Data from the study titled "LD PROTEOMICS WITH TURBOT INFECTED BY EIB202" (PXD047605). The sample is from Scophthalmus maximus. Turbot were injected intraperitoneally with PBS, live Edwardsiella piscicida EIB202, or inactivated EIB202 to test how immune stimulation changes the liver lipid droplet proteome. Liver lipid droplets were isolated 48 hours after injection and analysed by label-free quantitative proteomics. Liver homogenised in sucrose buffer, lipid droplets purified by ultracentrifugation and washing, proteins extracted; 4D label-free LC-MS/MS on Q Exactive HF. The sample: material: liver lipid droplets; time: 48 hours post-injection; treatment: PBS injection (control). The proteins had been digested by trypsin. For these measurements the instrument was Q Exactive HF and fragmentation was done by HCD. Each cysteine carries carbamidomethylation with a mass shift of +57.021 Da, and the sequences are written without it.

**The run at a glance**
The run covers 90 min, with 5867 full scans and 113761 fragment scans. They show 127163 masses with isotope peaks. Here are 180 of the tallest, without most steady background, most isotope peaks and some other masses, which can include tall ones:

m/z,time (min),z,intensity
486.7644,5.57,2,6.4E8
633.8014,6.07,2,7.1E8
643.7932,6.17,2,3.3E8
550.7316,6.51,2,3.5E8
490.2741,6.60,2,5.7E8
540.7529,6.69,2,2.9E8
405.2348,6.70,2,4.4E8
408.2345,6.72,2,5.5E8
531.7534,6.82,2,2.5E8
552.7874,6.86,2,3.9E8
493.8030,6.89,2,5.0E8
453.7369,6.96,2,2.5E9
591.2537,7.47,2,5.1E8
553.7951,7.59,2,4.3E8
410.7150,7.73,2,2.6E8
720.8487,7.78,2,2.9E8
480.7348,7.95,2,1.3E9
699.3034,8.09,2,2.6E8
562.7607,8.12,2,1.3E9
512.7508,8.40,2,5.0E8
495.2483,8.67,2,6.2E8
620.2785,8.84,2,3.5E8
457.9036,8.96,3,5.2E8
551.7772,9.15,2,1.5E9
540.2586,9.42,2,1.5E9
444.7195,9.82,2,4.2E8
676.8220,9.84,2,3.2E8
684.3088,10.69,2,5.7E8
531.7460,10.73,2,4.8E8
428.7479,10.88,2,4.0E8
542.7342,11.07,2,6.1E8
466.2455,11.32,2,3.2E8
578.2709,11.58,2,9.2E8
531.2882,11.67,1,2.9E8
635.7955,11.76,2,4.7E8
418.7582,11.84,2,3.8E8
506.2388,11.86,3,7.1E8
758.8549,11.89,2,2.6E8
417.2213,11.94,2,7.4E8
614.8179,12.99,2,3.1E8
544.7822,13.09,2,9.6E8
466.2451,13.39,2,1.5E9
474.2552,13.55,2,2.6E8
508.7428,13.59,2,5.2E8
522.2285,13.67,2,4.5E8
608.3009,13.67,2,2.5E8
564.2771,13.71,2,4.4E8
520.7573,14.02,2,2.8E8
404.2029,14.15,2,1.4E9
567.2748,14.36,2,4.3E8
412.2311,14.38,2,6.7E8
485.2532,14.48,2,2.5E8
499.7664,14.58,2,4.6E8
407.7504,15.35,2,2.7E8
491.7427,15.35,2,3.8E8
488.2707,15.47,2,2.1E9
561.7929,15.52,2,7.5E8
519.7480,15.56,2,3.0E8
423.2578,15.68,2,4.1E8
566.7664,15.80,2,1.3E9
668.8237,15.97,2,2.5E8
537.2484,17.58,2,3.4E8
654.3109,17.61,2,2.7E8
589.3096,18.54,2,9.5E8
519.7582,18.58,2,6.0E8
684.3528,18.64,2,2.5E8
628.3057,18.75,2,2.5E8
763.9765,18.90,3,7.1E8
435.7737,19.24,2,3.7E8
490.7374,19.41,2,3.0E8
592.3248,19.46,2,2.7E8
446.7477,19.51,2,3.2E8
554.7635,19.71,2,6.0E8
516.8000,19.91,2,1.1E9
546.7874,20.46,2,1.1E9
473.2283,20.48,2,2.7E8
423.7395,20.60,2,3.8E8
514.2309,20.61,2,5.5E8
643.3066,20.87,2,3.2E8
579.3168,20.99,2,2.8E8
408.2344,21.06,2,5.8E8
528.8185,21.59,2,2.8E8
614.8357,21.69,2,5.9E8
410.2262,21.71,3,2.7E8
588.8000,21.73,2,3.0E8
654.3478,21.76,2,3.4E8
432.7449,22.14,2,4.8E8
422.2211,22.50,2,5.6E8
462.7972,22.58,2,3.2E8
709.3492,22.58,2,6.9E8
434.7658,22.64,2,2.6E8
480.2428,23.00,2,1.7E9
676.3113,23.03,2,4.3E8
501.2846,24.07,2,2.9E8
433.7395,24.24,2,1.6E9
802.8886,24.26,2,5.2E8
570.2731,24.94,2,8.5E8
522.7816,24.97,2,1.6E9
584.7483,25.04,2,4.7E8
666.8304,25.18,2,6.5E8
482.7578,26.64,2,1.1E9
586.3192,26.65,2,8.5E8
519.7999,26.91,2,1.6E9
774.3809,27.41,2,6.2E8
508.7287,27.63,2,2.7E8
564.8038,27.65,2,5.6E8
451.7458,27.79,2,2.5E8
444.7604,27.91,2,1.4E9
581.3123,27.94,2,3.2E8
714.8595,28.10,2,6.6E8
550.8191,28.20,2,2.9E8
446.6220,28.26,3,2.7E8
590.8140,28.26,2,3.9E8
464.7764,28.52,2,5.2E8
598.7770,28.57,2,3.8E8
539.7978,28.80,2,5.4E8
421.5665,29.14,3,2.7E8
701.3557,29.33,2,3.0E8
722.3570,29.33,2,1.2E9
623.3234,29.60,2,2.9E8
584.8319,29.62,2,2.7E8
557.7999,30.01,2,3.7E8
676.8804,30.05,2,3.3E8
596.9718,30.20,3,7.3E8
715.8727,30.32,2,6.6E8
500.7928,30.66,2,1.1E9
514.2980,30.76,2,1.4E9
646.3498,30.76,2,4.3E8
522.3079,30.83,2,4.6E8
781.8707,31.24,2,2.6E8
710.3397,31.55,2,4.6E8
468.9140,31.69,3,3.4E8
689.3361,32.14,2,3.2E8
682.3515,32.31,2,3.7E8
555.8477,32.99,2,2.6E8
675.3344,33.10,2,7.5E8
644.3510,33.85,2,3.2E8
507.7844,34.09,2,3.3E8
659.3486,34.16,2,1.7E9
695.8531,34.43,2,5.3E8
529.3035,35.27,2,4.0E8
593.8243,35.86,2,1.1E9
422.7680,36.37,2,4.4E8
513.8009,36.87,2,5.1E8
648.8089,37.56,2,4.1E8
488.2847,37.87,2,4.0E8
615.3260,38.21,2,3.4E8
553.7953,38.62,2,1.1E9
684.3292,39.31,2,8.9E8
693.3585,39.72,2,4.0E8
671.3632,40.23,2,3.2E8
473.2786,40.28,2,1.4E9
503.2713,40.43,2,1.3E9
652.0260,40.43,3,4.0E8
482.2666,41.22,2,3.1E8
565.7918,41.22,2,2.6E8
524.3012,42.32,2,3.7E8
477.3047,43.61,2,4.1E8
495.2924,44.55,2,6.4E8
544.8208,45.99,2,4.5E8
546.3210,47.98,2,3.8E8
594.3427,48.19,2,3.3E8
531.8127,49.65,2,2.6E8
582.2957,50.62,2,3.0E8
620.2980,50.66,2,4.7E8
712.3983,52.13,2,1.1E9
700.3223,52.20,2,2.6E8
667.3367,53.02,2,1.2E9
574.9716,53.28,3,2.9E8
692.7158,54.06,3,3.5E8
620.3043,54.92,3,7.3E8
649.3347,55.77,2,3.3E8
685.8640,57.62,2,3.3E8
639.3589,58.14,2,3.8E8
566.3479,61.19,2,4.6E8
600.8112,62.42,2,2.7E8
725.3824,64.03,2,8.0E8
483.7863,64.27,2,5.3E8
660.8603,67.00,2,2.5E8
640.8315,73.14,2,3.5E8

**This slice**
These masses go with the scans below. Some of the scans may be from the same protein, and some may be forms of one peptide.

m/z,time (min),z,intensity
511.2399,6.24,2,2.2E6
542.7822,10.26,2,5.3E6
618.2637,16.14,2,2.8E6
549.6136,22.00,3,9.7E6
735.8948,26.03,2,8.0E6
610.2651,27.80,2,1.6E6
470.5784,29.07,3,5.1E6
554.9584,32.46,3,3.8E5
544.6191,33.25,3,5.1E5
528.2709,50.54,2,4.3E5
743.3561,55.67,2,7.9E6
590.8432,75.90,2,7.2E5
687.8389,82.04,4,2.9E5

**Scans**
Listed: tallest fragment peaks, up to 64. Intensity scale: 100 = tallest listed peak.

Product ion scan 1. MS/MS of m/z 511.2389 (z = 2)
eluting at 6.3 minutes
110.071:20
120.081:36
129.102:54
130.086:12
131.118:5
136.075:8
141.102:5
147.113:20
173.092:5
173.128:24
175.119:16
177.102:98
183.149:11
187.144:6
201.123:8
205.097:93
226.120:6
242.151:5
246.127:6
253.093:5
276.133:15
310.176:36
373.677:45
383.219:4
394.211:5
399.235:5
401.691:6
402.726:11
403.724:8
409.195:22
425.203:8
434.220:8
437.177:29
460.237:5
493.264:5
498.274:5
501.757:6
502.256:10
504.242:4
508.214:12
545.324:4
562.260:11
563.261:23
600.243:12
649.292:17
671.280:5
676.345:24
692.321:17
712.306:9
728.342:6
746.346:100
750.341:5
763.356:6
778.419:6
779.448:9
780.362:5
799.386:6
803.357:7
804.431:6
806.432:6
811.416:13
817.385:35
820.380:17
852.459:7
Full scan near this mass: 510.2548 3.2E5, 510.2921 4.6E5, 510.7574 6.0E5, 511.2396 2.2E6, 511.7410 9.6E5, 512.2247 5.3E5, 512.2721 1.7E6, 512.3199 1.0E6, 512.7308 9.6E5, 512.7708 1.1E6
Putative peptide: GFAPSHDYK
Assignment confidence: very high, 99%
Competing matches: none
Source protein: DUF1446 domain containing protein (SMAX5B_004418, A0A2U9B082)
Fragment matches:
110.071:20 immonium H
120.081:36 immonium F
129.102:54 y1-H2O
130.086:12 y1-NH3
131.118:5 ?
136.075:8 immonium Y
141.102:5 ?
147.113:20 y1
173.092:5 ?
173.128:24 ?
175.119:16 ?
177.102:98 a2
183.149:11 ?
187.144:6 ?
201.123:8 ?
205.097:93 b2
226.120:6 ?
242.151:5 ?
246.127:6 ?
253.093:5 internal-HD
276.133:15 b3
310.176:36 y2
373.677:45 y6 2+
383.219:4 ?
394.211:5 ?
399.235:5 ?
401.691:6 ?
402.726:11 ?
403.724:8 ?
409.195:22 y7 2+
425.203:8 y3
434.220:8 ?
437.177:29 internal-PSHD
460.237:5 ?
493.264:5 ?
498.274:5 ?
501.757:6 ?
502.256:10 ?
504.242:4 ?
508.214:12 ?
545.324:4 ?
562.260:11 y4
563.261:23 ?
600.243:12 internal-PSHDY
649.292:17 y5
671.280:5 ?
676.345:24 ?
692.321:17 ?
712.306:9 b7
728.342:6 y6-H2O
746.346:100 y6
750.341:5 ?
763.356:6 ?
778.419:6 ?
779.448:9 ?
780.362:5 ?
799.386:6 ?
803.357:7 ?
804.431:6 ?
806.432:6 ?
811.416:13 ?
817.385:35 y7
820.380:17 ?
852.459:7 ?

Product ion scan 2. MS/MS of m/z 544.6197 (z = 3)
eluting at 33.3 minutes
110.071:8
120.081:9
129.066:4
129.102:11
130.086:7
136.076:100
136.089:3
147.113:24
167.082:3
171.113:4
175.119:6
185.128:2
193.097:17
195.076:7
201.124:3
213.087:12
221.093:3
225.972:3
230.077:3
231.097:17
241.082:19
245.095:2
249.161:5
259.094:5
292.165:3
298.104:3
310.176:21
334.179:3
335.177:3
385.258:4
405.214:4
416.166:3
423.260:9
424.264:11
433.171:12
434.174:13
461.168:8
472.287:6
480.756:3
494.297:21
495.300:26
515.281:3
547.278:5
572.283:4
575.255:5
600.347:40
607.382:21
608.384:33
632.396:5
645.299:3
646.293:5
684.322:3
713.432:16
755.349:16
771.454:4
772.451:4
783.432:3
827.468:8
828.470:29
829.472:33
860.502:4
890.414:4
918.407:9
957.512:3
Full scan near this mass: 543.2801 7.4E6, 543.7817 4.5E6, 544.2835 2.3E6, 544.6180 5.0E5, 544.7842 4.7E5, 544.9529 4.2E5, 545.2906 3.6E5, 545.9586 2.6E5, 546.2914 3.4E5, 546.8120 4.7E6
Putative peptide: TLHSMNAYLGASPIR isolated at M+1
Assignment confidence: very high, 99%
Competing matches: none
Source protein: a variant or close relative of DUF1446 domain containing protein (SMAX5B_004418, A0A2U9B082)
Fragment matches:
110.071:8 immonium H
120.081:9 ?
129.066:4 ?
129.102:11 ?
130.086:7 ?
136.076:100 immonium Y
136.089:3 y2-NH3 2+
147.113:24 ?
167.082:3 ?
171.113:4 ?
175.119:6 y1
185.128:2 ?
193.097:17 ?
195.076:7 ?
201.124:3 ?
213.087:12 ?
221.093:3 ?
225.972:3 ?
230.077:3 ?
231.097:17 ?
241.082:19 ?
245.095:2 ?
249.161:5 ?
259.094:5 ?
292.165:3 y6-NH3 2+
298.104:3 ?
310.176:21 ?
334.179:3 internal-YLG
335.177:3 ?
385.258:4 y3
405.214:4 internal-AYLG
416.166:3 ?
423.260:9 ?
424.264:11 ?
433.171:12 ?
434.174:13 ?
461.168:8 ?
472.287:6 y4
480.756:3 ?
494.297:21 ?
495.300:26 ?
515.281:3 ?
547.278:5 ?
572.283:4 ?
575.255:5 ?
600.347:40 y6
607.382:21 ?
608.384:33 ?
632.396:5 ?
645.299:3 ?
646.293:5 ?
684.322:3 b6
713.432:16 y7
755.349:16 b7
771.454:4 ?
772.451:4 ?
783.432:3 ?
827.468:8 ?
828.470:29 ?
829.472:33 ?
860.502:4 ?
890.414:4 a8
918.407:9 b8
957.512:3 ?

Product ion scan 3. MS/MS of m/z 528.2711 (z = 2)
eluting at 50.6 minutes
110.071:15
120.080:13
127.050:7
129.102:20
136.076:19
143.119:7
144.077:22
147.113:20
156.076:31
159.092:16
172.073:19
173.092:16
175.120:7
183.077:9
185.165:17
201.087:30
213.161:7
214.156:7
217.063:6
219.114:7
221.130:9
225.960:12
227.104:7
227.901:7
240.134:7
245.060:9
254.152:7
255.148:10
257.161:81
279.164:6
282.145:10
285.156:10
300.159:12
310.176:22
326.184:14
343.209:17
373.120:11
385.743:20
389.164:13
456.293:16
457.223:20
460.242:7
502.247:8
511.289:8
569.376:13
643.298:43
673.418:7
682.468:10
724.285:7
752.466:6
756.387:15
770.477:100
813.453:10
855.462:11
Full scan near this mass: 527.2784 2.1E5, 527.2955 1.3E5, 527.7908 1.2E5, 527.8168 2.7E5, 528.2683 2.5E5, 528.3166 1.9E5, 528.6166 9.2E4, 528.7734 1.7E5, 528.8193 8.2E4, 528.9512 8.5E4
Putative peptide: EAVIWMAVH
Assignment confidence: very high, 99%
Competing matches: none
Source protein: DUF1446 domain containing protein (SMAX5B_004418, A0A2U9B082)
Fragment matches:
110.071:15 immonium H
120.080:13 ?
127.050:7 ?
129.102:20 ?
136.076:19 ?
143.119:7 ?
144.077:22 ?
147.113:20 ?
156.076:31 y1
159.092:16 immonium W
172.073:19 ?
173.092:16 a2
175.120:7 ?
183.077:9 b2-H2O
185.165:17 ?
201.087:30 b2
213.161:7 ?
214.156:7 ?
217.063:6 ?
219.114:7 ?
221.130:9 ?
225.960:12 ?
227.104:7 ?
227.901:7 ?
240.134:7 ?
245.060:9 ?
254.152:7 ?
255.148:10 y2
257.161:81 ?
279.164:6 ?
282.145:10 b3-H2O
285.156:10 ?
300.159:12 b3
310.176:22 ?
326.184:14 y3
343.209:17 ?
373.120:11 ?
385.743:20 ?
389.164:13 internal-WMA
456.293:16 ?
457.223:20 y4
460.242:7 ?
502.247:8 internal-IWMA
511.289:8 ?
569.376:13 ?
643.298:43 y5
673.418:7 ?
682.468:10 ?
724.285:7 ?
752.466:6 ?
756.387:15 y6
770.477:100 ?
813.453:10 ?
855.462:11 y7

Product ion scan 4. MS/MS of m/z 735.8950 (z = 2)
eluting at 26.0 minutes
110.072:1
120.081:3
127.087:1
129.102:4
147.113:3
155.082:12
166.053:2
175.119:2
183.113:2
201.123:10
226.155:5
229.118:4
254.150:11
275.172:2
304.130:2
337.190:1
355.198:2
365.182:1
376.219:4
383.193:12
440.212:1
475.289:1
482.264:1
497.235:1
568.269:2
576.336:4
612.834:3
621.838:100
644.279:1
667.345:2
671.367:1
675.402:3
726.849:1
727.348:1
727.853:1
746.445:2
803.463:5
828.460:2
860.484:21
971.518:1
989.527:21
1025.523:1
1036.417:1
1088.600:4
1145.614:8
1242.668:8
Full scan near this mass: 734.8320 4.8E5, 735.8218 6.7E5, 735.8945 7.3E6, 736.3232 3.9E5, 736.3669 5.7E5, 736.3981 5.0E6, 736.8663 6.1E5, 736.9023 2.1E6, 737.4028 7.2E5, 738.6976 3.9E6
Putative peptide: EVPGVEGGAVTVTGAK
Assignment confidence: very high, 99%
Competing matches: none
Source protein: DUF1446 domain containing protein (SMAX5B_004418, A0A2U9B082)
Fragment matches:
110.072:1 ?
120.081:3 ?
127.087:1 internal-PG-CO
129.102:4 y1-H2O
147.113:3 y1
155.082:12 internal-PG
166.053:2 ?
175.119:2 ?
183.113:2 ?
201.123:10 a2
226.155:5 ?
229.118:4 b2
254.150:11 internal-VPG
275.172:2 y3
304.130:2 ?
337.190:1 ?
355.198:2 a4
365.182:1 b4-H2O
376.219:4 y4
383.193:12 b4
440.212:1 internal-PGVEG
475.289:1 y5
482.264:1 b5
497.235:1 internal-PGVEGG
568.269:2 ?
576.336:4 y6
612.834:3 y14-H2O 2+
621.838:100 y14 2+
644.279:1 ?
667.345:2 ?
671.367:1 y15 2+
675.402:3 y7
726.849:1 ?
727.348:1 ?
727.853:1 ?
746.445:2 y8
803.463:5 y9
828.460:2 ?
860.484:21 y10
971.518:1 y11-H2O
989.527:21 y11
1025.523:1 ?
1036.417:1 ?
1088.600:4 y12
1145.614:8 y13
1242.668:8 y14

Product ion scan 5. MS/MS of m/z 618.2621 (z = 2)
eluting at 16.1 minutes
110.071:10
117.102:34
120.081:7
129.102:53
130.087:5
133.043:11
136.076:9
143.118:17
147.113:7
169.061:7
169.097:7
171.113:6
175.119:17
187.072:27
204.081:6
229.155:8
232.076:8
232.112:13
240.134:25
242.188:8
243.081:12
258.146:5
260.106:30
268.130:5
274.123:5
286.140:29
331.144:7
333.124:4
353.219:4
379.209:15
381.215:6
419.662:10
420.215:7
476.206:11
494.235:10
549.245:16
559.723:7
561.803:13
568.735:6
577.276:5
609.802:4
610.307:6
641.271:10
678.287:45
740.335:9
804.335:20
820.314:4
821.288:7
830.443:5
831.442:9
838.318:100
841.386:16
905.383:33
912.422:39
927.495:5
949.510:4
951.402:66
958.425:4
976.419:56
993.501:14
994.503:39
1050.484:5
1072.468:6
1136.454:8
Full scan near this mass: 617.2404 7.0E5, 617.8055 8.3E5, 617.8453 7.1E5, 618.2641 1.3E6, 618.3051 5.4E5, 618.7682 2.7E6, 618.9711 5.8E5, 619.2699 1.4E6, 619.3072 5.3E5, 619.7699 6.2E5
Putative peptide: VCATYM[Oxidation]DGFR
Assignment confidence: very high, 99%
Competing matches: none
Source protein: DUF1446 domain containing protein (SMAX5B_004418, A0A2U9B082)
Fragment matches:
110.071:10 ?
117.102:34 ?
120.081:7 immonium F
129.102:53 ?
130.087:5 ?
133.043:11 immonium C(cam)
136.076:9 immonium Y
143.118:17 ?
147.113:7 ?
169.061:7 ?
169.097:7 ?
171.113:6 ?
175.119:17 y1
187.072:27 ?
204.081:6 ?
229.155:8 ?
232.076:8 ?
232.112:13 a2
240.134:25 ?
242.188:8 ?
243.081:12 ?
258.146:5 ?
260.106:30 b2
268.130:5 ?
274.123:5 ?
286.140:29 ?
331.144:7 b3
333.124:4 internal-CAT
353.219:4 ?
379.209:15 y3
381.215:6 ?
419.662:10 ?
420.215:7 ?
476.206:11 ?
494.235:10 y4
549.245:16 ?
559.723:7 y9-H2O 2+
561.803:13 ?
568.735:6 y9 2+
577.276:5 y5-CH4SO
609.802:4 ?
610.307:6 ?
641.271:10 y5
678.287:45 ?
740.335:9 y6-CH4SO
804.335:20 y6
820.314:4 ?
821.288:7 ?
830.443:5 ?
831.442:9 ?
838.318:100 ?
841.386:16 y7-CH4SO
905.383:33 y7
912.422:39 y8-CH4SO
927.495:5 ?
949.510:4 ?
951.402:66 ?
958.425:4 ?
976.419:56 y8
993.501:14 ?
994.503:39 ?
1050.484:5 ?
1072.468:6 ?
1136.454:8 y9

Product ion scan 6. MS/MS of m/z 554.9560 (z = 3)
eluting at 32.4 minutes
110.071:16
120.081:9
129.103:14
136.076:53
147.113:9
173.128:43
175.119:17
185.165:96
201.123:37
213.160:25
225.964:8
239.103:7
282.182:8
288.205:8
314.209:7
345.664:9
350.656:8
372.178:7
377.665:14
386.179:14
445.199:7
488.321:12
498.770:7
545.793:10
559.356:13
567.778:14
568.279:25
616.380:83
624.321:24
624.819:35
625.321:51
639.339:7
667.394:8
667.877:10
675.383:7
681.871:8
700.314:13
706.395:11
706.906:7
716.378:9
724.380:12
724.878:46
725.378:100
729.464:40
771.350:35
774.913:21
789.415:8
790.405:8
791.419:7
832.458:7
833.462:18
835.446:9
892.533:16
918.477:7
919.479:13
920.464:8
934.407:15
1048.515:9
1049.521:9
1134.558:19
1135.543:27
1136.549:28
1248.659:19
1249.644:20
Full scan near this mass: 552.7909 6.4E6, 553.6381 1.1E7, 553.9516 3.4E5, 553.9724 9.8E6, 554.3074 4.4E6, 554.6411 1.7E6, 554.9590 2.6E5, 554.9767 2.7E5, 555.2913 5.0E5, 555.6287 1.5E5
Putative peptide: TLHSM[Oxidation]NAYLGASLIR
Assignment confidence: high, 90%
Competing matches: none
Source protein: DUF1446 domain containing protein (SMAX5B_004418, A0A2U9B082)
Fragment matches:
110.071:16 immonium H
120.081:9 ?
129.103:14 ?
136.076:53 immonium Y
147.113:9 ?
173.128:43 ?
175.119:17 y1
185.165:96 ?
201.123:37 ?
213.160:25 ?
225.964:8 ?
239.103:7 ?
282.182:8 ?
288.205:8 y2
314.209:7 internal-SLI
345.664:9 ?
350.656:8 b6 2+
372.178:7 ?
377.665:14 b7-NH3 2+
386.179:14 b7 2+
445.199:7 ?
488.321:12 y4
498.770:7 ?
545.793:10 ?
559.356:13 y5
567.778:14 ?
568.279:25 ?
616.380:83 y6
624.321:24 ?
624.819:35 ?
625.321:51 ?
639.339:7 ?
667.394:8 ?
667.877:10 ?
675.383:7 ?
681.871:8 ?
700.314:13 b6
706.395:11 ?
706.906:7 ?
716.378:9 ?
724.380:12 ?
724.878:46 y13 2+
725.378:100 ?
729.464:40 y7
771.350:35 b7
774.913:21 ?
789.415:8 ?
790.405:8 ?
791.419:7 ?
832.458:7 ?
833.462:18 ?
835.446:9 ?
892.533:16 y8
918.477:7 ?
919.479:13 ?
920.464:8 ?
934.407:15 b8
1048.515:9 ?
1049.521:9 ?
1134.558:19 ?
1135.543:27 ?
1136.549:28 ?
1248.659:19 ?
1249.644:20 ?

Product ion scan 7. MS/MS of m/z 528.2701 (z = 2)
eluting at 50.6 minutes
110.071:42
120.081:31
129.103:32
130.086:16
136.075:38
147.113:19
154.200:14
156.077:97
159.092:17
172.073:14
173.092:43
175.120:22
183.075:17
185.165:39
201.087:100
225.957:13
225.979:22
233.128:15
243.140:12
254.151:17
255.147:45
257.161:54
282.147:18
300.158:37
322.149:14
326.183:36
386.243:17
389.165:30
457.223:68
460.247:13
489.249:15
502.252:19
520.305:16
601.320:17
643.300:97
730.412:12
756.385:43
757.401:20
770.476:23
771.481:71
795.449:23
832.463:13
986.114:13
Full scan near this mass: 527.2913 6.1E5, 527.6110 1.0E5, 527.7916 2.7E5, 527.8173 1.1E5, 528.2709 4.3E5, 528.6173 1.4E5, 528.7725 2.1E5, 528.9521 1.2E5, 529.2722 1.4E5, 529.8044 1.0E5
The same precursor as scan 3 and at about the same time. Recurring here: that scan's b2, b3, y1, y2, y3, y4, y5 and y6.
Putative peptide: EAVIWMAVH
Assignment confidence: very high, 99%
Competing matches: none
Source protein: DUF1446 domain containing protein (SMAX5B_004418, A0A2U9B082)
Fragment matches:
110.071:42 immonium H
120.081:31 ?
129.103:32 ?
130.086:16 ?
136.075:38 ?
147.113:19 ?
154.200:14 ?
156.077:97 y1
159.092:17 immonium W
172.073:14 ?
173.092:43 a2
175.120:22 ?
183.075:17 b2-H2O
185.165:39 ?
201.087:100 b2
225.957:13 ?
225.979:22 ?
233.128:15 ?
243.140:12 ?
254.151:17 ?
255.147:45 y2
257.161:54 ?
282.147:18 b3-H2O
300.158:37 b3
322.149:14 y5 2+
326.183:36 y3
386.243:17 ?
389.165:30 internal-WMA
457.223:68 y4
460.247:13 ?
489.249:15 ?
502.252:19 internal-IWMA
520.305:16 ?
601.320:17 ?
643.300:97 y5
730.412:12 ?
756.385:43 y6
757.401:20 ?
770.476:23 ?
771.481:71 ?
795.449:23 ?
832.463:13 ?
986.114:13 ?

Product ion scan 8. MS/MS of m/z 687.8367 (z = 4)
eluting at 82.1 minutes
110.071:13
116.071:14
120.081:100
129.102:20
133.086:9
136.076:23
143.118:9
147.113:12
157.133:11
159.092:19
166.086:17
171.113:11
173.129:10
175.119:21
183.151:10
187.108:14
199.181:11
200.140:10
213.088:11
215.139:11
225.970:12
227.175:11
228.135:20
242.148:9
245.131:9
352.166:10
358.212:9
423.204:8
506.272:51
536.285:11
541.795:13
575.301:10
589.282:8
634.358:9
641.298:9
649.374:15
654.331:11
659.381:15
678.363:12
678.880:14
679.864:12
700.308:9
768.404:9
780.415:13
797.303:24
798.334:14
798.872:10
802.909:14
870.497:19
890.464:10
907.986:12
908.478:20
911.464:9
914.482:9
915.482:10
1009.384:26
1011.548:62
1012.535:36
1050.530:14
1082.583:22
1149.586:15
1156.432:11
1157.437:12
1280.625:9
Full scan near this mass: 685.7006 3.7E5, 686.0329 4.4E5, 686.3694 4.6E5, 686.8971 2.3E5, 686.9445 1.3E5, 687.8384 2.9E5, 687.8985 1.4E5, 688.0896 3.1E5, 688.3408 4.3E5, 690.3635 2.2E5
Putative peptide: M[Oxidation]PNM[Oxidation]GYAPDFVQVALAPFINDIHR
Assignment confidence: high, 90%
Competing matches: none
Source protein: DUF1446 domain containing protein (SMAX5B_004418, A0A2U9B082)
Fragment matches:
110.071:13 immonium H
116.071:14 ?
120.081:100 immonium F
129.102:20 ?
133.086:9 ?
136.076:23 immonium Y
143.118:9 ?
147.113:12 ?
157.133:11 ?
159.092:19 ?
166.086:17 ?
171.113:11 ?
173.129:10 ?
175.119:21 y1
183.151:10 ?
187.108:14 ?
199.181:11 ?
200.140:10 ?
213.088:11 ?
215.139:11 ?
225.970:12 ?
227.175:11 ?
228.135:20 ?
242.148:9 ?
245.131:9 ?
352.166:10 ?
358.212:9 internal-PFI
423.204:8 ?
506.272:51 y8 2+
536.285:11 ?
541.795:13 y9 2+
575.301:10 ?
589.282:8 ?
634.358:9 ?
641.298:9 ?
649.374:15 ?
654.331:11 y5
659.381:15 ?
678.363:12 ?
678.880:14 ?
679.864:12 ?
700.308:9 ?
768.404:9 ?
780.415:13 ?
797.303:24 b7
798.334:14 ?
798.872:10 ?
802.909:14 ?
870.497:19 y15 2+
890.464:10 ?
907.986:12 ?
908.478:20 ?
911.464:9 ?
914.482:9 y7
915.482:10 y7 13C
1009.384:26 b9
1011.548:62 y8
1012.535:36 ?
1050.530:14 ?
1082.583:22 y9
1149.586:15 ?
1156.432:11 b10
1157.437:12 b10 13C
1280.625:9 ?
Another precursor seems to contribute: DVIQNHLTEVMMLLTM[Oxidation]R, charge 3, m/z 687.35; its peaks: y3 423.204, y5 649.374, y6 780.415, y7 911.464, b9 1050.530

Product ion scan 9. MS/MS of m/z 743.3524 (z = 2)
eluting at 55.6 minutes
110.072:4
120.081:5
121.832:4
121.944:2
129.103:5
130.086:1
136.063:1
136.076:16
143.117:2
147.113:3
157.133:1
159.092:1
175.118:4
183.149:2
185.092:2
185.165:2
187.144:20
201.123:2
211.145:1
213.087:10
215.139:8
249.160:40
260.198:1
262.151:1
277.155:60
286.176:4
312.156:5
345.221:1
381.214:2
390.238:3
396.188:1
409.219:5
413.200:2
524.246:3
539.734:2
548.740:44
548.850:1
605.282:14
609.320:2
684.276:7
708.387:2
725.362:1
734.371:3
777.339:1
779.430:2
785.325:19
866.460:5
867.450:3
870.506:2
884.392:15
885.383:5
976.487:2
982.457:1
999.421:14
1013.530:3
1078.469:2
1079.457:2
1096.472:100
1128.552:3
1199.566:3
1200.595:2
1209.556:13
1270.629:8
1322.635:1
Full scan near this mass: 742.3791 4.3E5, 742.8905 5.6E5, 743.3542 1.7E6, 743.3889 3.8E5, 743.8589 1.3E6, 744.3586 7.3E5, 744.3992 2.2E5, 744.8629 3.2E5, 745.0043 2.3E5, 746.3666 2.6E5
Putative peptide: YLLPDVTCDFSR
Assignment confidence: very high, 99%
Competing matches: none
Source protein: DUF1446 domain containing protein (SMAX5B_004418, A0A2U9B082)
Fragment matches:
110.072:4 ?
120.081:5 immonium F
121.832:4 ?
121.944:2 ?
129.103:5 ?
130.086:1 ?
136.063:1 ?
136.076:16 immonium Y
143.117:2 ?
147.113:3 ?
157.133:1 ?
159.092:1 ?
175.118:4 y1
183.149:2 internal-LP-CO
185.092:2 internal-PD-CO
185.165:2 ?
187.144:20 ?
201.123:2 internal-VT
211.145:1 internal-LP
213.087:10 internal-PD
215.139:8 ?
249.160:40 a2
260.198:1 ?
262.151:1 y2
277.155:60 b2
286.176:4 ?
312.156:5 internal-PDV
345.221:1 ?
381.214:2 ?
390.238:3 b3
396.188:1 ?
409.219:5 y3
413.200:2 internal-PDVT
524.246:3 y4
539.734:2 y9-H2O 2+
548.740:44 y9 2+
548.850:1 ?
605.282:14 y10 2+
609.320:2 ?
684.276:7 y5
708.387:2 ?
725.362:1 ?
734.371:3 ?
777.339:1 ?
779.430:2 ?
785.325:19 y6
866.460:5 ?
867.450:3 ?
870.506:2 ?
884.392:15 y7
885.383:5 ?
976.487:2 ?
982.457:1 ?
999.421:14 y8
1013.530:3 ?
1078.469:2 y9-H2O
1079.457:2 ?
1096.472:100 y9
1128.552:3 ?
1199.566:3 ?
1200.595:2 ?
1209.556:13 y10
1270.629:8 ?
1322.635:1 y11
Another precursor seems to contribute: TIAADFSAVDIYAK, charge 2, m/z 742.89; its peaks: y1 147.113, b2 215.139, b3 286.176, y3 381.214, y5 609.320, y6 708.387, y7 779.430, y8 866.460, y9 1013.530, y10 1128.552, y12 1270.629

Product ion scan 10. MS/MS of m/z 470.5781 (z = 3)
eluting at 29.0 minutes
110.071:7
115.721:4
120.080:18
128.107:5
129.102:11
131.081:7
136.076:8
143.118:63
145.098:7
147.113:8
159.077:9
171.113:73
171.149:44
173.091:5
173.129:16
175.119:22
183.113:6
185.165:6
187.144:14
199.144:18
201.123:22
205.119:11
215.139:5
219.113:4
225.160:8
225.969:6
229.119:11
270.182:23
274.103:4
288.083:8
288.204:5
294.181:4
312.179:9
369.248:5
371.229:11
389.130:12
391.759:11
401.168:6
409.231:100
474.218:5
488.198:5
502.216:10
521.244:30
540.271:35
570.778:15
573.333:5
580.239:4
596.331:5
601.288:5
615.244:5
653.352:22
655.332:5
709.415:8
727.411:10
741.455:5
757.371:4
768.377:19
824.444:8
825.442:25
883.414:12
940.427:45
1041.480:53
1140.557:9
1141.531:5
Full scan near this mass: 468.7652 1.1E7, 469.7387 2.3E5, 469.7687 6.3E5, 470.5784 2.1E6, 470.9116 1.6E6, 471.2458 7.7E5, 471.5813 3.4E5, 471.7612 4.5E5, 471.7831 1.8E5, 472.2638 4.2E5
Putative peptide: VAVVTGDDLMPHR
Assignment confidence: very high, 99%
Competing matches: none
Source protein: DUF1446 domain containing protein (SMAX5B_004418, A0A2U9B082)
Fragment matches:
110.071:7 immonium H
115.721:4 ?
120.080:18 ?
128.107:5 ?
129.102:11 ?
131.081:7 internal-TG-CO
136.076:8 ?
143.118:63 a2
145.098:7 ?
147.113:8 ?
159.077:9 internal-TG
171.113:73 b2
171.149:44 internal-VV-CO
173.091:5 ?
173.129:16 internal-VT-CO
175.119:22 y1
183.113:6 internal-VT-H2O
185.165:6 ?
187.144:14 ?
199.144:18 internal-VV
201.123:22 internal-VT
205.119:11 y3 2+
215.139:5 ?
219.113:4 ?
225.160:8 ?
225.969:6 ?
229.119:11 internal-DL
270.182:23 b3
274.103:4 internal-TGD
288.083:8 internal-GDD
288.204:5 ?
294.181:4 ?
312.179:9 y2
369.248:5 b4
371.229:11 internal-AVVT
389.130:12 internal-TGDD
391.759:11 ?
401.168:6 internal-GDDL
409.231:100 y3
474.218:5 ?
488.198:5 ?
502.216:10 ?
521.244:30 y9 2+
540.271:35 y4
570.778:15 y10 2+
573.333:5 ?
580.239:4 ?
596.331:5 ?
601.288:5 ?
615.244:5 ?
653.352:22 y5
655.332:5 ?
709.415:8 ?
727.411:10 ?
741.455:5 ?
757.371:4 b8
768.377:19 y6
824.444:8 ?
825.442:25 ?
883.414:12 y7
940.427:45 y8
1041.480:53 y9
1140.557:9 y10
1141.531:5 ?

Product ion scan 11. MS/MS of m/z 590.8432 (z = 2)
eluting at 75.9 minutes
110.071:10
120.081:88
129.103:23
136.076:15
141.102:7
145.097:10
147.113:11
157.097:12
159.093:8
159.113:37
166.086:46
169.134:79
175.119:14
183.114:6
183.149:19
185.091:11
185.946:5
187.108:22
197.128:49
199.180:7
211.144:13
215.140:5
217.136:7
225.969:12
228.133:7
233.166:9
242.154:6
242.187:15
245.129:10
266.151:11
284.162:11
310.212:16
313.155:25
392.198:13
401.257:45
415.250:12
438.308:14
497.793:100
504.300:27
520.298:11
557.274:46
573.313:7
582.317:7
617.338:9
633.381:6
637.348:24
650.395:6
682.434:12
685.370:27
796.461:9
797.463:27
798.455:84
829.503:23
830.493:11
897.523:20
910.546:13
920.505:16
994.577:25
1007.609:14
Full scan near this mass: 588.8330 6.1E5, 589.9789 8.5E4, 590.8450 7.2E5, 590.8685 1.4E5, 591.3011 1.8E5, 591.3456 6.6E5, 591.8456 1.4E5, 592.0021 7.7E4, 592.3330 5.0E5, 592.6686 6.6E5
Putative peptide: VSPVLKPFFF
Assignment confidence: very high, 99%
Competing matches: none
Source protein: DUF1446 domain containing protein (SMAX5B_004418, A0A2U9B082)
Fragment matches:
110.071:10 ?
120.081:88 immonium F
129.103:23 ?
136.076:15 ?
141.102:7 ?
145.097:10 ?
147.113:11 ?
157.097:12 internal-SP-CO
159.093:8 ?
159.113:37 a2
166.086:46 y1
169.134:79 internal-PV-CO
175.119:14 ?
183.114:6 ?
183.149:19 ?
185.091:11 internal-SP
185.946:5 ?
187.108:22 b2
197.128:49 internal-PV
199.180:7 ?
211.144:13 ?
215.140:5 ?
217.136:7 internal-PF-CO
225.969:12 ?
228.133:7 ?
233.166:9 ?
242.154:6 ?
242.187:15 internal-LK
245.129:10 internal-PF
266.151:11 b3-H2O
284.162:11 b3
310.212:16 internal-PVL
313.155:25 y2
392.198:13 internal-PFF
401.257:45 ?
415.250:12 ?
438.308:14 internal-PVLK
497.793:100 y8 2+
504.300:27 ?
520.298:11 ?
557.274:46 y4
573.313:7 ?
582.317:7 ?
617.338:9 ?
633.381:6 ?
637.348:24 ?
650.395:6 ?
682.434:12 internal-PVLKPF
685.370:27 y5
796.461:9 ?
797.463:27 ?
798.455:84 y6
829.503:23 ?
830.493:11 ?
897.523:20 y7
910.546:13 ?
920.505:16 ?
994.577:25 y8
1007.609:14 ?

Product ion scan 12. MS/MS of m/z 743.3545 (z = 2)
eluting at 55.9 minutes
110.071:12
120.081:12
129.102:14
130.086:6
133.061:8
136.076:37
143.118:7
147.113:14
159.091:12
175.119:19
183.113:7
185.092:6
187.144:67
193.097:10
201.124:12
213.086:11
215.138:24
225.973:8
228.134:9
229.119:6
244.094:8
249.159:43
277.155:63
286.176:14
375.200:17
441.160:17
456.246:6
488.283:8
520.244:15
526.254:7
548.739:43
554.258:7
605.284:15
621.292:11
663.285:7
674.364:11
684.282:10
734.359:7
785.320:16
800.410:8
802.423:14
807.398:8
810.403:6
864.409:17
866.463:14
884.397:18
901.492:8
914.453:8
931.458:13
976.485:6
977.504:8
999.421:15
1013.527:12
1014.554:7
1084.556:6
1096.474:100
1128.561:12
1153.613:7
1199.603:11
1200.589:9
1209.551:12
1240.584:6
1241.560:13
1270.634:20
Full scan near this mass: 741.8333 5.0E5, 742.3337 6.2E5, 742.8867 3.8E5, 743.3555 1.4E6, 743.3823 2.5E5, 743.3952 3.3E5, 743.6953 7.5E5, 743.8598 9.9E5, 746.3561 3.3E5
Same precursor as scan 9 and at about the same time. The peaks in common include scan 9's y5, y6, y7, y8, y9, y9 2+, y10 and y10 2+.
Putative peptide: YLLPDVTCDFSR
Assignment confidence: very high, 99%
Competing matches: none
Source protein: DUF1446 domain containing protein (SMAX5B_004418, A0A2U9B082)
Fragment matches:
110.071:12 ?
120.081:12 immonium F
129.102:14 ?
130.086:6 ?
133.061:8 ?
136.076:37 immonium Y
143.118:7 ?
147.113:14 ?
159.091:12 ?
175.119:19 y1
183.113:7 internal-VT-H2O
185.092:6 internal-PD-CO
187.144:67 ?
193.097:10 ?
201.124:12 internal-VT
213.086:11 internal-PD
215.138:24 ?
225.973:8 ?
228.134:9 ?
229.119:6 ?
244.094:8 ?
249.159:43 a2
277.155:63 b2
286.176:14 ?
375.200:17 ?
441.160:17 ?
456.246:6 ?
488.283:8 ?
520.244:15 ?
526.254:7 ?
548.739:43 y9 2+
554.258:7 ?
605.284:15 y10 2+
621.292:11 ?
663.285:7 ?
674.364:11 ?
684.282:10 y5
734.359:7 prec-H2O 2+
785.320:16 y6
800.410:8 ?
802.423:14 b7
807.398:8 ?
810.403:6 ?
864.409:17 ?
866.463:14 ?
884.397:18 y7
901.492:8 ?
914.453:8 ?
931.458:13 ?
976.485:6 ?
977.504:8 ?
999.421:15 y8
1013.527:12 ?
1014.554:7 ?
1084.556:6 ?
1096.474:100 y9
1128.561:12 ?
1153.613:7 ?
1199.603:11 ?
1200.589:9 ?
1209.551:12 y10
1240.584:6 ?
1241.560:13 ?
1270.634:20 ?

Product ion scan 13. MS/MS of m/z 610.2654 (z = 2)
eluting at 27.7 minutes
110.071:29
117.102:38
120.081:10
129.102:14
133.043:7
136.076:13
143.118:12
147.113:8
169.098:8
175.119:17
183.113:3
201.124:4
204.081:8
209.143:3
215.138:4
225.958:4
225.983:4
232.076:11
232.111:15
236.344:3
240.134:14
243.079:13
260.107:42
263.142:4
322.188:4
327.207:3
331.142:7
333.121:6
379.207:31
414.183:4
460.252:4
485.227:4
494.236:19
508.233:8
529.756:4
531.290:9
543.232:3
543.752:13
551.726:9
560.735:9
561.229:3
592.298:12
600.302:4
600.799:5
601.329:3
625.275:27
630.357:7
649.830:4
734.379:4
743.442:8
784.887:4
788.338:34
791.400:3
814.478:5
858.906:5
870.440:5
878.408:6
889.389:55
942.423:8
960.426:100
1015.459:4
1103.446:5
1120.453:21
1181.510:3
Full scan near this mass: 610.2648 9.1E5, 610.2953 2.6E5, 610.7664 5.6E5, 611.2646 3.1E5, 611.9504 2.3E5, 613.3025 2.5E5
Against scan 5, the neutral mass is about 15.99 Da lighter. The peaks in common include scan 5's b2, b3, y1, y3 and y4. Shifted by that mass: that scan's y5 to 625.275, y6 to 788.338, y7 to 889.389, y8 to 960.426, y9 to 1120.453.
Putative peptide: VCATYMDGFR
Assignment confidence: very high, 99%
Competing matches: none
Source protein: DUF1446 domain containing protein (SMAX5B_004418, A0A2U9B082)
Fragment matches:
110.071:29 ?
117.102:38 ?
120.081:10 immonium F
129.102:14 ?
133.043:7 immonium C(cam)
136.076:13 immonium Y
143.118:12 ?
147.113:8 ?
169.098:8 ?
175.119:17 y1
183.113:3 ?
201.124:4 ?
204.081:8 internal-CA-CO
209.143:3 ?
215.138:4 ?
225.958:4 ?
225.983:4 ?
232.076:11 internal-CA
232.111:15 a2
236.344:3 ?
240.134:14 ?
243.079:13 ?
260.107:42 b2
263.142:4 ?
322.188:4 y2
327.207:3 ?
331.142:7 b3
333.121:6 internal-CAT
379.207:31 y3
414.183:4 b4-H2O
460.252:4 ?
485.227:4 ?
494.236:19 y4
508.233:8 ?
529.756:4 ?
531.290:9 ?
543.232:3 ?
543.752:13 ?
551.726:9 y9-H2O 2+
560.735:9 y9 2+
561.229:3 ?
592.298:12 ?
600.302:4 ?
600.799:5 ?
601.329:3 ?
625.275:27 y5
630.357:7 ?
649.830:4 ?
734.379:4 ?
743.442:8 ?
784.887:4 ?
788.338:34 y6
791.400:3 ?
814.478:5 ?
858.906:5 ?
870.440:5 ?
878.408:6 ?
889.389:55 y7
942.423:8 y8-H2O
960.426:100 y8
1015.459:4 ?
1103.446:5 ?
1120.453:21 y9
1181.510:3 ?

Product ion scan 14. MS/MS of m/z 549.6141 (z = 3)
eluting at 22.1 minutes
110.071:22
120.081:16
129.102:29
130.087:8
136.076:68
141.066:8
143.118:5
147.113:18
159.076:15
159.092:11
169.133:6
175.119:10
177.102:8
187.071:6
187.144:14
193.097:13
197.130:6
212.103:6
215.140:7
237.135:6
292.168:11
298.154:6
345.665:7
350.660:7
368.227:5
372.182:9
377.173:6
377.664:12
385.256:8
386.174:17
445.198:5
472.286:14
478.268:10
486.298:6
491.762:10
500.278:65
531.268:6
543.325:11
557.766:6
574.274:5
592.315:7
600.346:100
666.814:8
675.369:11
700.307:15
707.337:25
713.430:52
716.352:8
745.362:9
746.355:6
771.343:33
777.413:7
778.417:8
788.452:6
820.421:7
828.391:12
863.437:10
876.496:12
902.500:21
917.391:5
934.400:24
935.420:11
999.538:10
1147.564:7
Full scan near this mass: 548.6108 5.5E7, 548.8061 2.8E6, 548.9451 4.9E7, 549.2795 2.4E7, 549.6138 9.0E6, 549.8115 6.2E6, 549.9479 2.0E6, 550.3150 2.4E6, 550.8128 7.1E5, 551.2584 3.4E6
Putative peptide: TLHSM[Oxidation]NAYLGASPIR
Assignment confidence: very high, 99%
Competing matches: none
Source protein: a variant or close relative of DUF1446 domain containing protein (SMAX5B_004418, A0A2U9B082)
Fragment matches:
110.071:22 immonium H
120.081:16 ?
129.102:29 ?
130.087:8 ?
136.076:68 immonium Y
141.066:8 internal-AS-H2O
143.118:5 ?
147.113:18 ?
159.076:15 internal-AS
159.092:11 ?
169.133:6 ?
175.119:10 y1
177.102:8 ?
187.071:6 ?
187.144:14 a2
193.097:13 ?
197.130:6 b2-H2O
212.103:6 ?
215.140:7 b2
237.135:6 ?
292.168:11 y6-NH3 2+
298.154:6 ?
345.665:7 ?
350.660:7 b6 2+
368.227:5 y3-NH3
372.182:9 ?
377.173:6 b7-H2O 2+
377.664:12 b7-NH3 2+
385.256:8 y3
386.174:17 b7 2+
445.198:5 ?
472.286:14 y4
478.268:10 ?
486.298:6 ?
491.762:10 ?
500.278:65 ?
531.268:6 ?
543.325:11 y5
557.766:6 ?
574.274:5 ?
592.315:7 ?
600.346:100 y6
666.814:8 ?
675.369:11 ?
700.307:15 b6
707.337:25 ?
713.430:52 y7
716.352:8 ?
745.362:9 ?
746.355:6 ?
771.343:33 b7
777.413:7 ?
778.417:8 ?
788.452:6 ?
820.421:7 ?
828.391:12 ?
863.437:10 ?
876.496:12 y8
902.500:21 ?
917.391:5 b8-NH3
934.400:24 b8
935.420:11 ?
999.538:10 ?
1147.564:7 ?

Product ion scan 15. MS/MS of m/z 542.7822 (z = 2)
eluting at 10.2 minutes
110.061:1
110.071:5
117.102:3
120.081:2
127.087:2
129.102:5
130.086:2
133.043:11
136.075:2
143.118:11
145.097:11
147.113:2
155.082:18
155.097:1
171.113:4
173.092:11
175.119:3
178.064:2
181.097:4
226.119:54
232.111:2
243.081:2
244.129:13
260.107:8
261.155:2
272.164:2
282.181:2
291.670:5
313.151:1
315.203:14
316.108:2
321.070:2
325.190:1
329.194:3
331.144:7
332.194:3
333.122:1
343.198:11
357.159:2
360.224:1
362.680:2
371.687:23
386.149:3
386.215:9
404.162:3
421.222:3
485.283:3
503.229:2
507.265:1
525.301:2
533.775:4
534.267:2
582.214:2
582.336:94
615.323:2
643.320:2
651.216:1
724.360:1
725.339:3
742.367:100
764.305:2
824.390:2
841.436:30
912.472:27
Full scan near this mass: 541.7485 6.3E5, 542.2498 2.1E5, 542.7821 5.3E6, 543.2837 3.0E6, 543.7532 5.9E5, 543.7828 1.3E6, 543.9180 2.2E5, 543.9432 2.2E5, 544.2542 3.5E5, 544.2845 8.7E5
Putative peptide: ATAVCPVGGPR
Assignment confidence: very high, 99%
Competing matches: none
Source protein: DUF1446 domain containing protein (SMAX5B_004418, A0A2U9B082)
Fragment matches:
110.061:1 ?
110.071:5 ?
117.102:3 ?
120.081:2 ?
127.087:2 ?
129.102:5 ?
130.086:2 ?
133.043:11 immonium C(cam)
136.075:2 ?
143.118:11 internal-AV-CO
145.097:11 a2
147.113:2 ?
155.082:18 b2-H2O
155.097:1 ?
171.113:4 internal-AV
173.092:11 b2
175.119:3 y1
178.064:2 ?
181.097:4 ?
226.119:54 b3-H2O
232.111:2 internal-VC-CO
243.081:2 ?
244.129:13 b3
260.107:8 internal-VC
261.155:2 ?
272.164:2 ?
282.181:2 ?
291.670:5 y6 2+
313.151:1 ?
315.203:14 a4
316.108:2 ?
321.070:2 ?
325.190:1 b4-H2O
329.194:3 y3
331.144:7 internal-AVC
332.194:3 ?
333.122:1 ?
343.198:11 b4
357.159:2 internal-VCP
360.224:1 ?
362.680:2 ?
371.687:23 y7 2+
386.149:3 ?
386.215:9 y4
404.162:3 ?
421.222:3 y8 2+
485.283:3 y5
503.229:2 b5
507.265:1 y10 2+
525.301:2 ?
533.775:4 prec-H2O 2+
534.267:2 prec-NH3 2+
582.214:2 ?
582.336:94 y6
615.323:2 ?
643.320:2 ?
651.216:1 ?
724.360:1 ?
725.339:3 y7-NH3
742.367:100 y7
764.305:2 ?
824.390:2 ?
841.436:30 y8
912.472:27 y9

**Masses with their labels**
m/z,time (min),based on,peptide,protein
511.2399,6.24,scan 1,GFAPSHDYK,DUF1446 domain containing protein (A0A2U9B082)
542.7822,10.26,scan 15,ATAVCPVGGPR,DUF1446 domain containing protein (A0A2U9B082)
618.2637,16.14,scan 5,VCATYM[Oxidation]DGFR,DUF1446 domain containing protein (A0A2U9B082)
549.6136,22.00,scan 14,TLHSM[Oxidation]NAYLGASPIR,a variant or close relative of DUF1446 domain containing protein (A0A2U9B082)
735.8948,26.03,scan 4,EVPGVEGGAVTVTGAK,DUF1446 domain containing protein (A0A2U9B082)
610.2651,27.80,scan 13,VCATYMDGFR,DUF1446 domain containing protein (A0A2U9B082)
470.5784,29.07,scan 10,VAVVTGDDLMPHR,DUF1446 domain containing protein (A0A2U9B082)
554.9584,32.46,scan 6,TLHSM[Oxidation]NAYLGASLIR,DUF1446 domain containing protein (A0A2U9B082)
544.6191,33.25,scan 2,TLHSMNAYLGASPIR isolated at M+1,a variant or close relative of DUF1446 domain containing protein (A0A2U9B082)
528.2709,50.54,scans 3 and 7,EAVIWMAVH,DUF1446 domain containing protein (A0A2U9B082)
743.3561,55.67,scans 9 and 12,YLLPDVTCDFSR,DUF1446 domain containing protein (A0A2U9B082)
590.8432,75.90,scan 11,VSPVLKPFFF,DUF1446 domain containing protein (A0A2U9B082)
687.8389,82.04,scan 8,M[Oxidation]PNM[Oxidation]GYAPDFVQVALAPFINDIHR,DUF1446 domain containing protein (A0A2U9B082)

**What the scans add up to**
- Scans 1, 2, 3, 4, 5, 6, 7, 8, 9, 10, 11, 12, 13, 14 and 15: 11 peptides of DUF1446 domain containing protein (SMAX5B_004418, A0A2U9B082) or of its close relatives.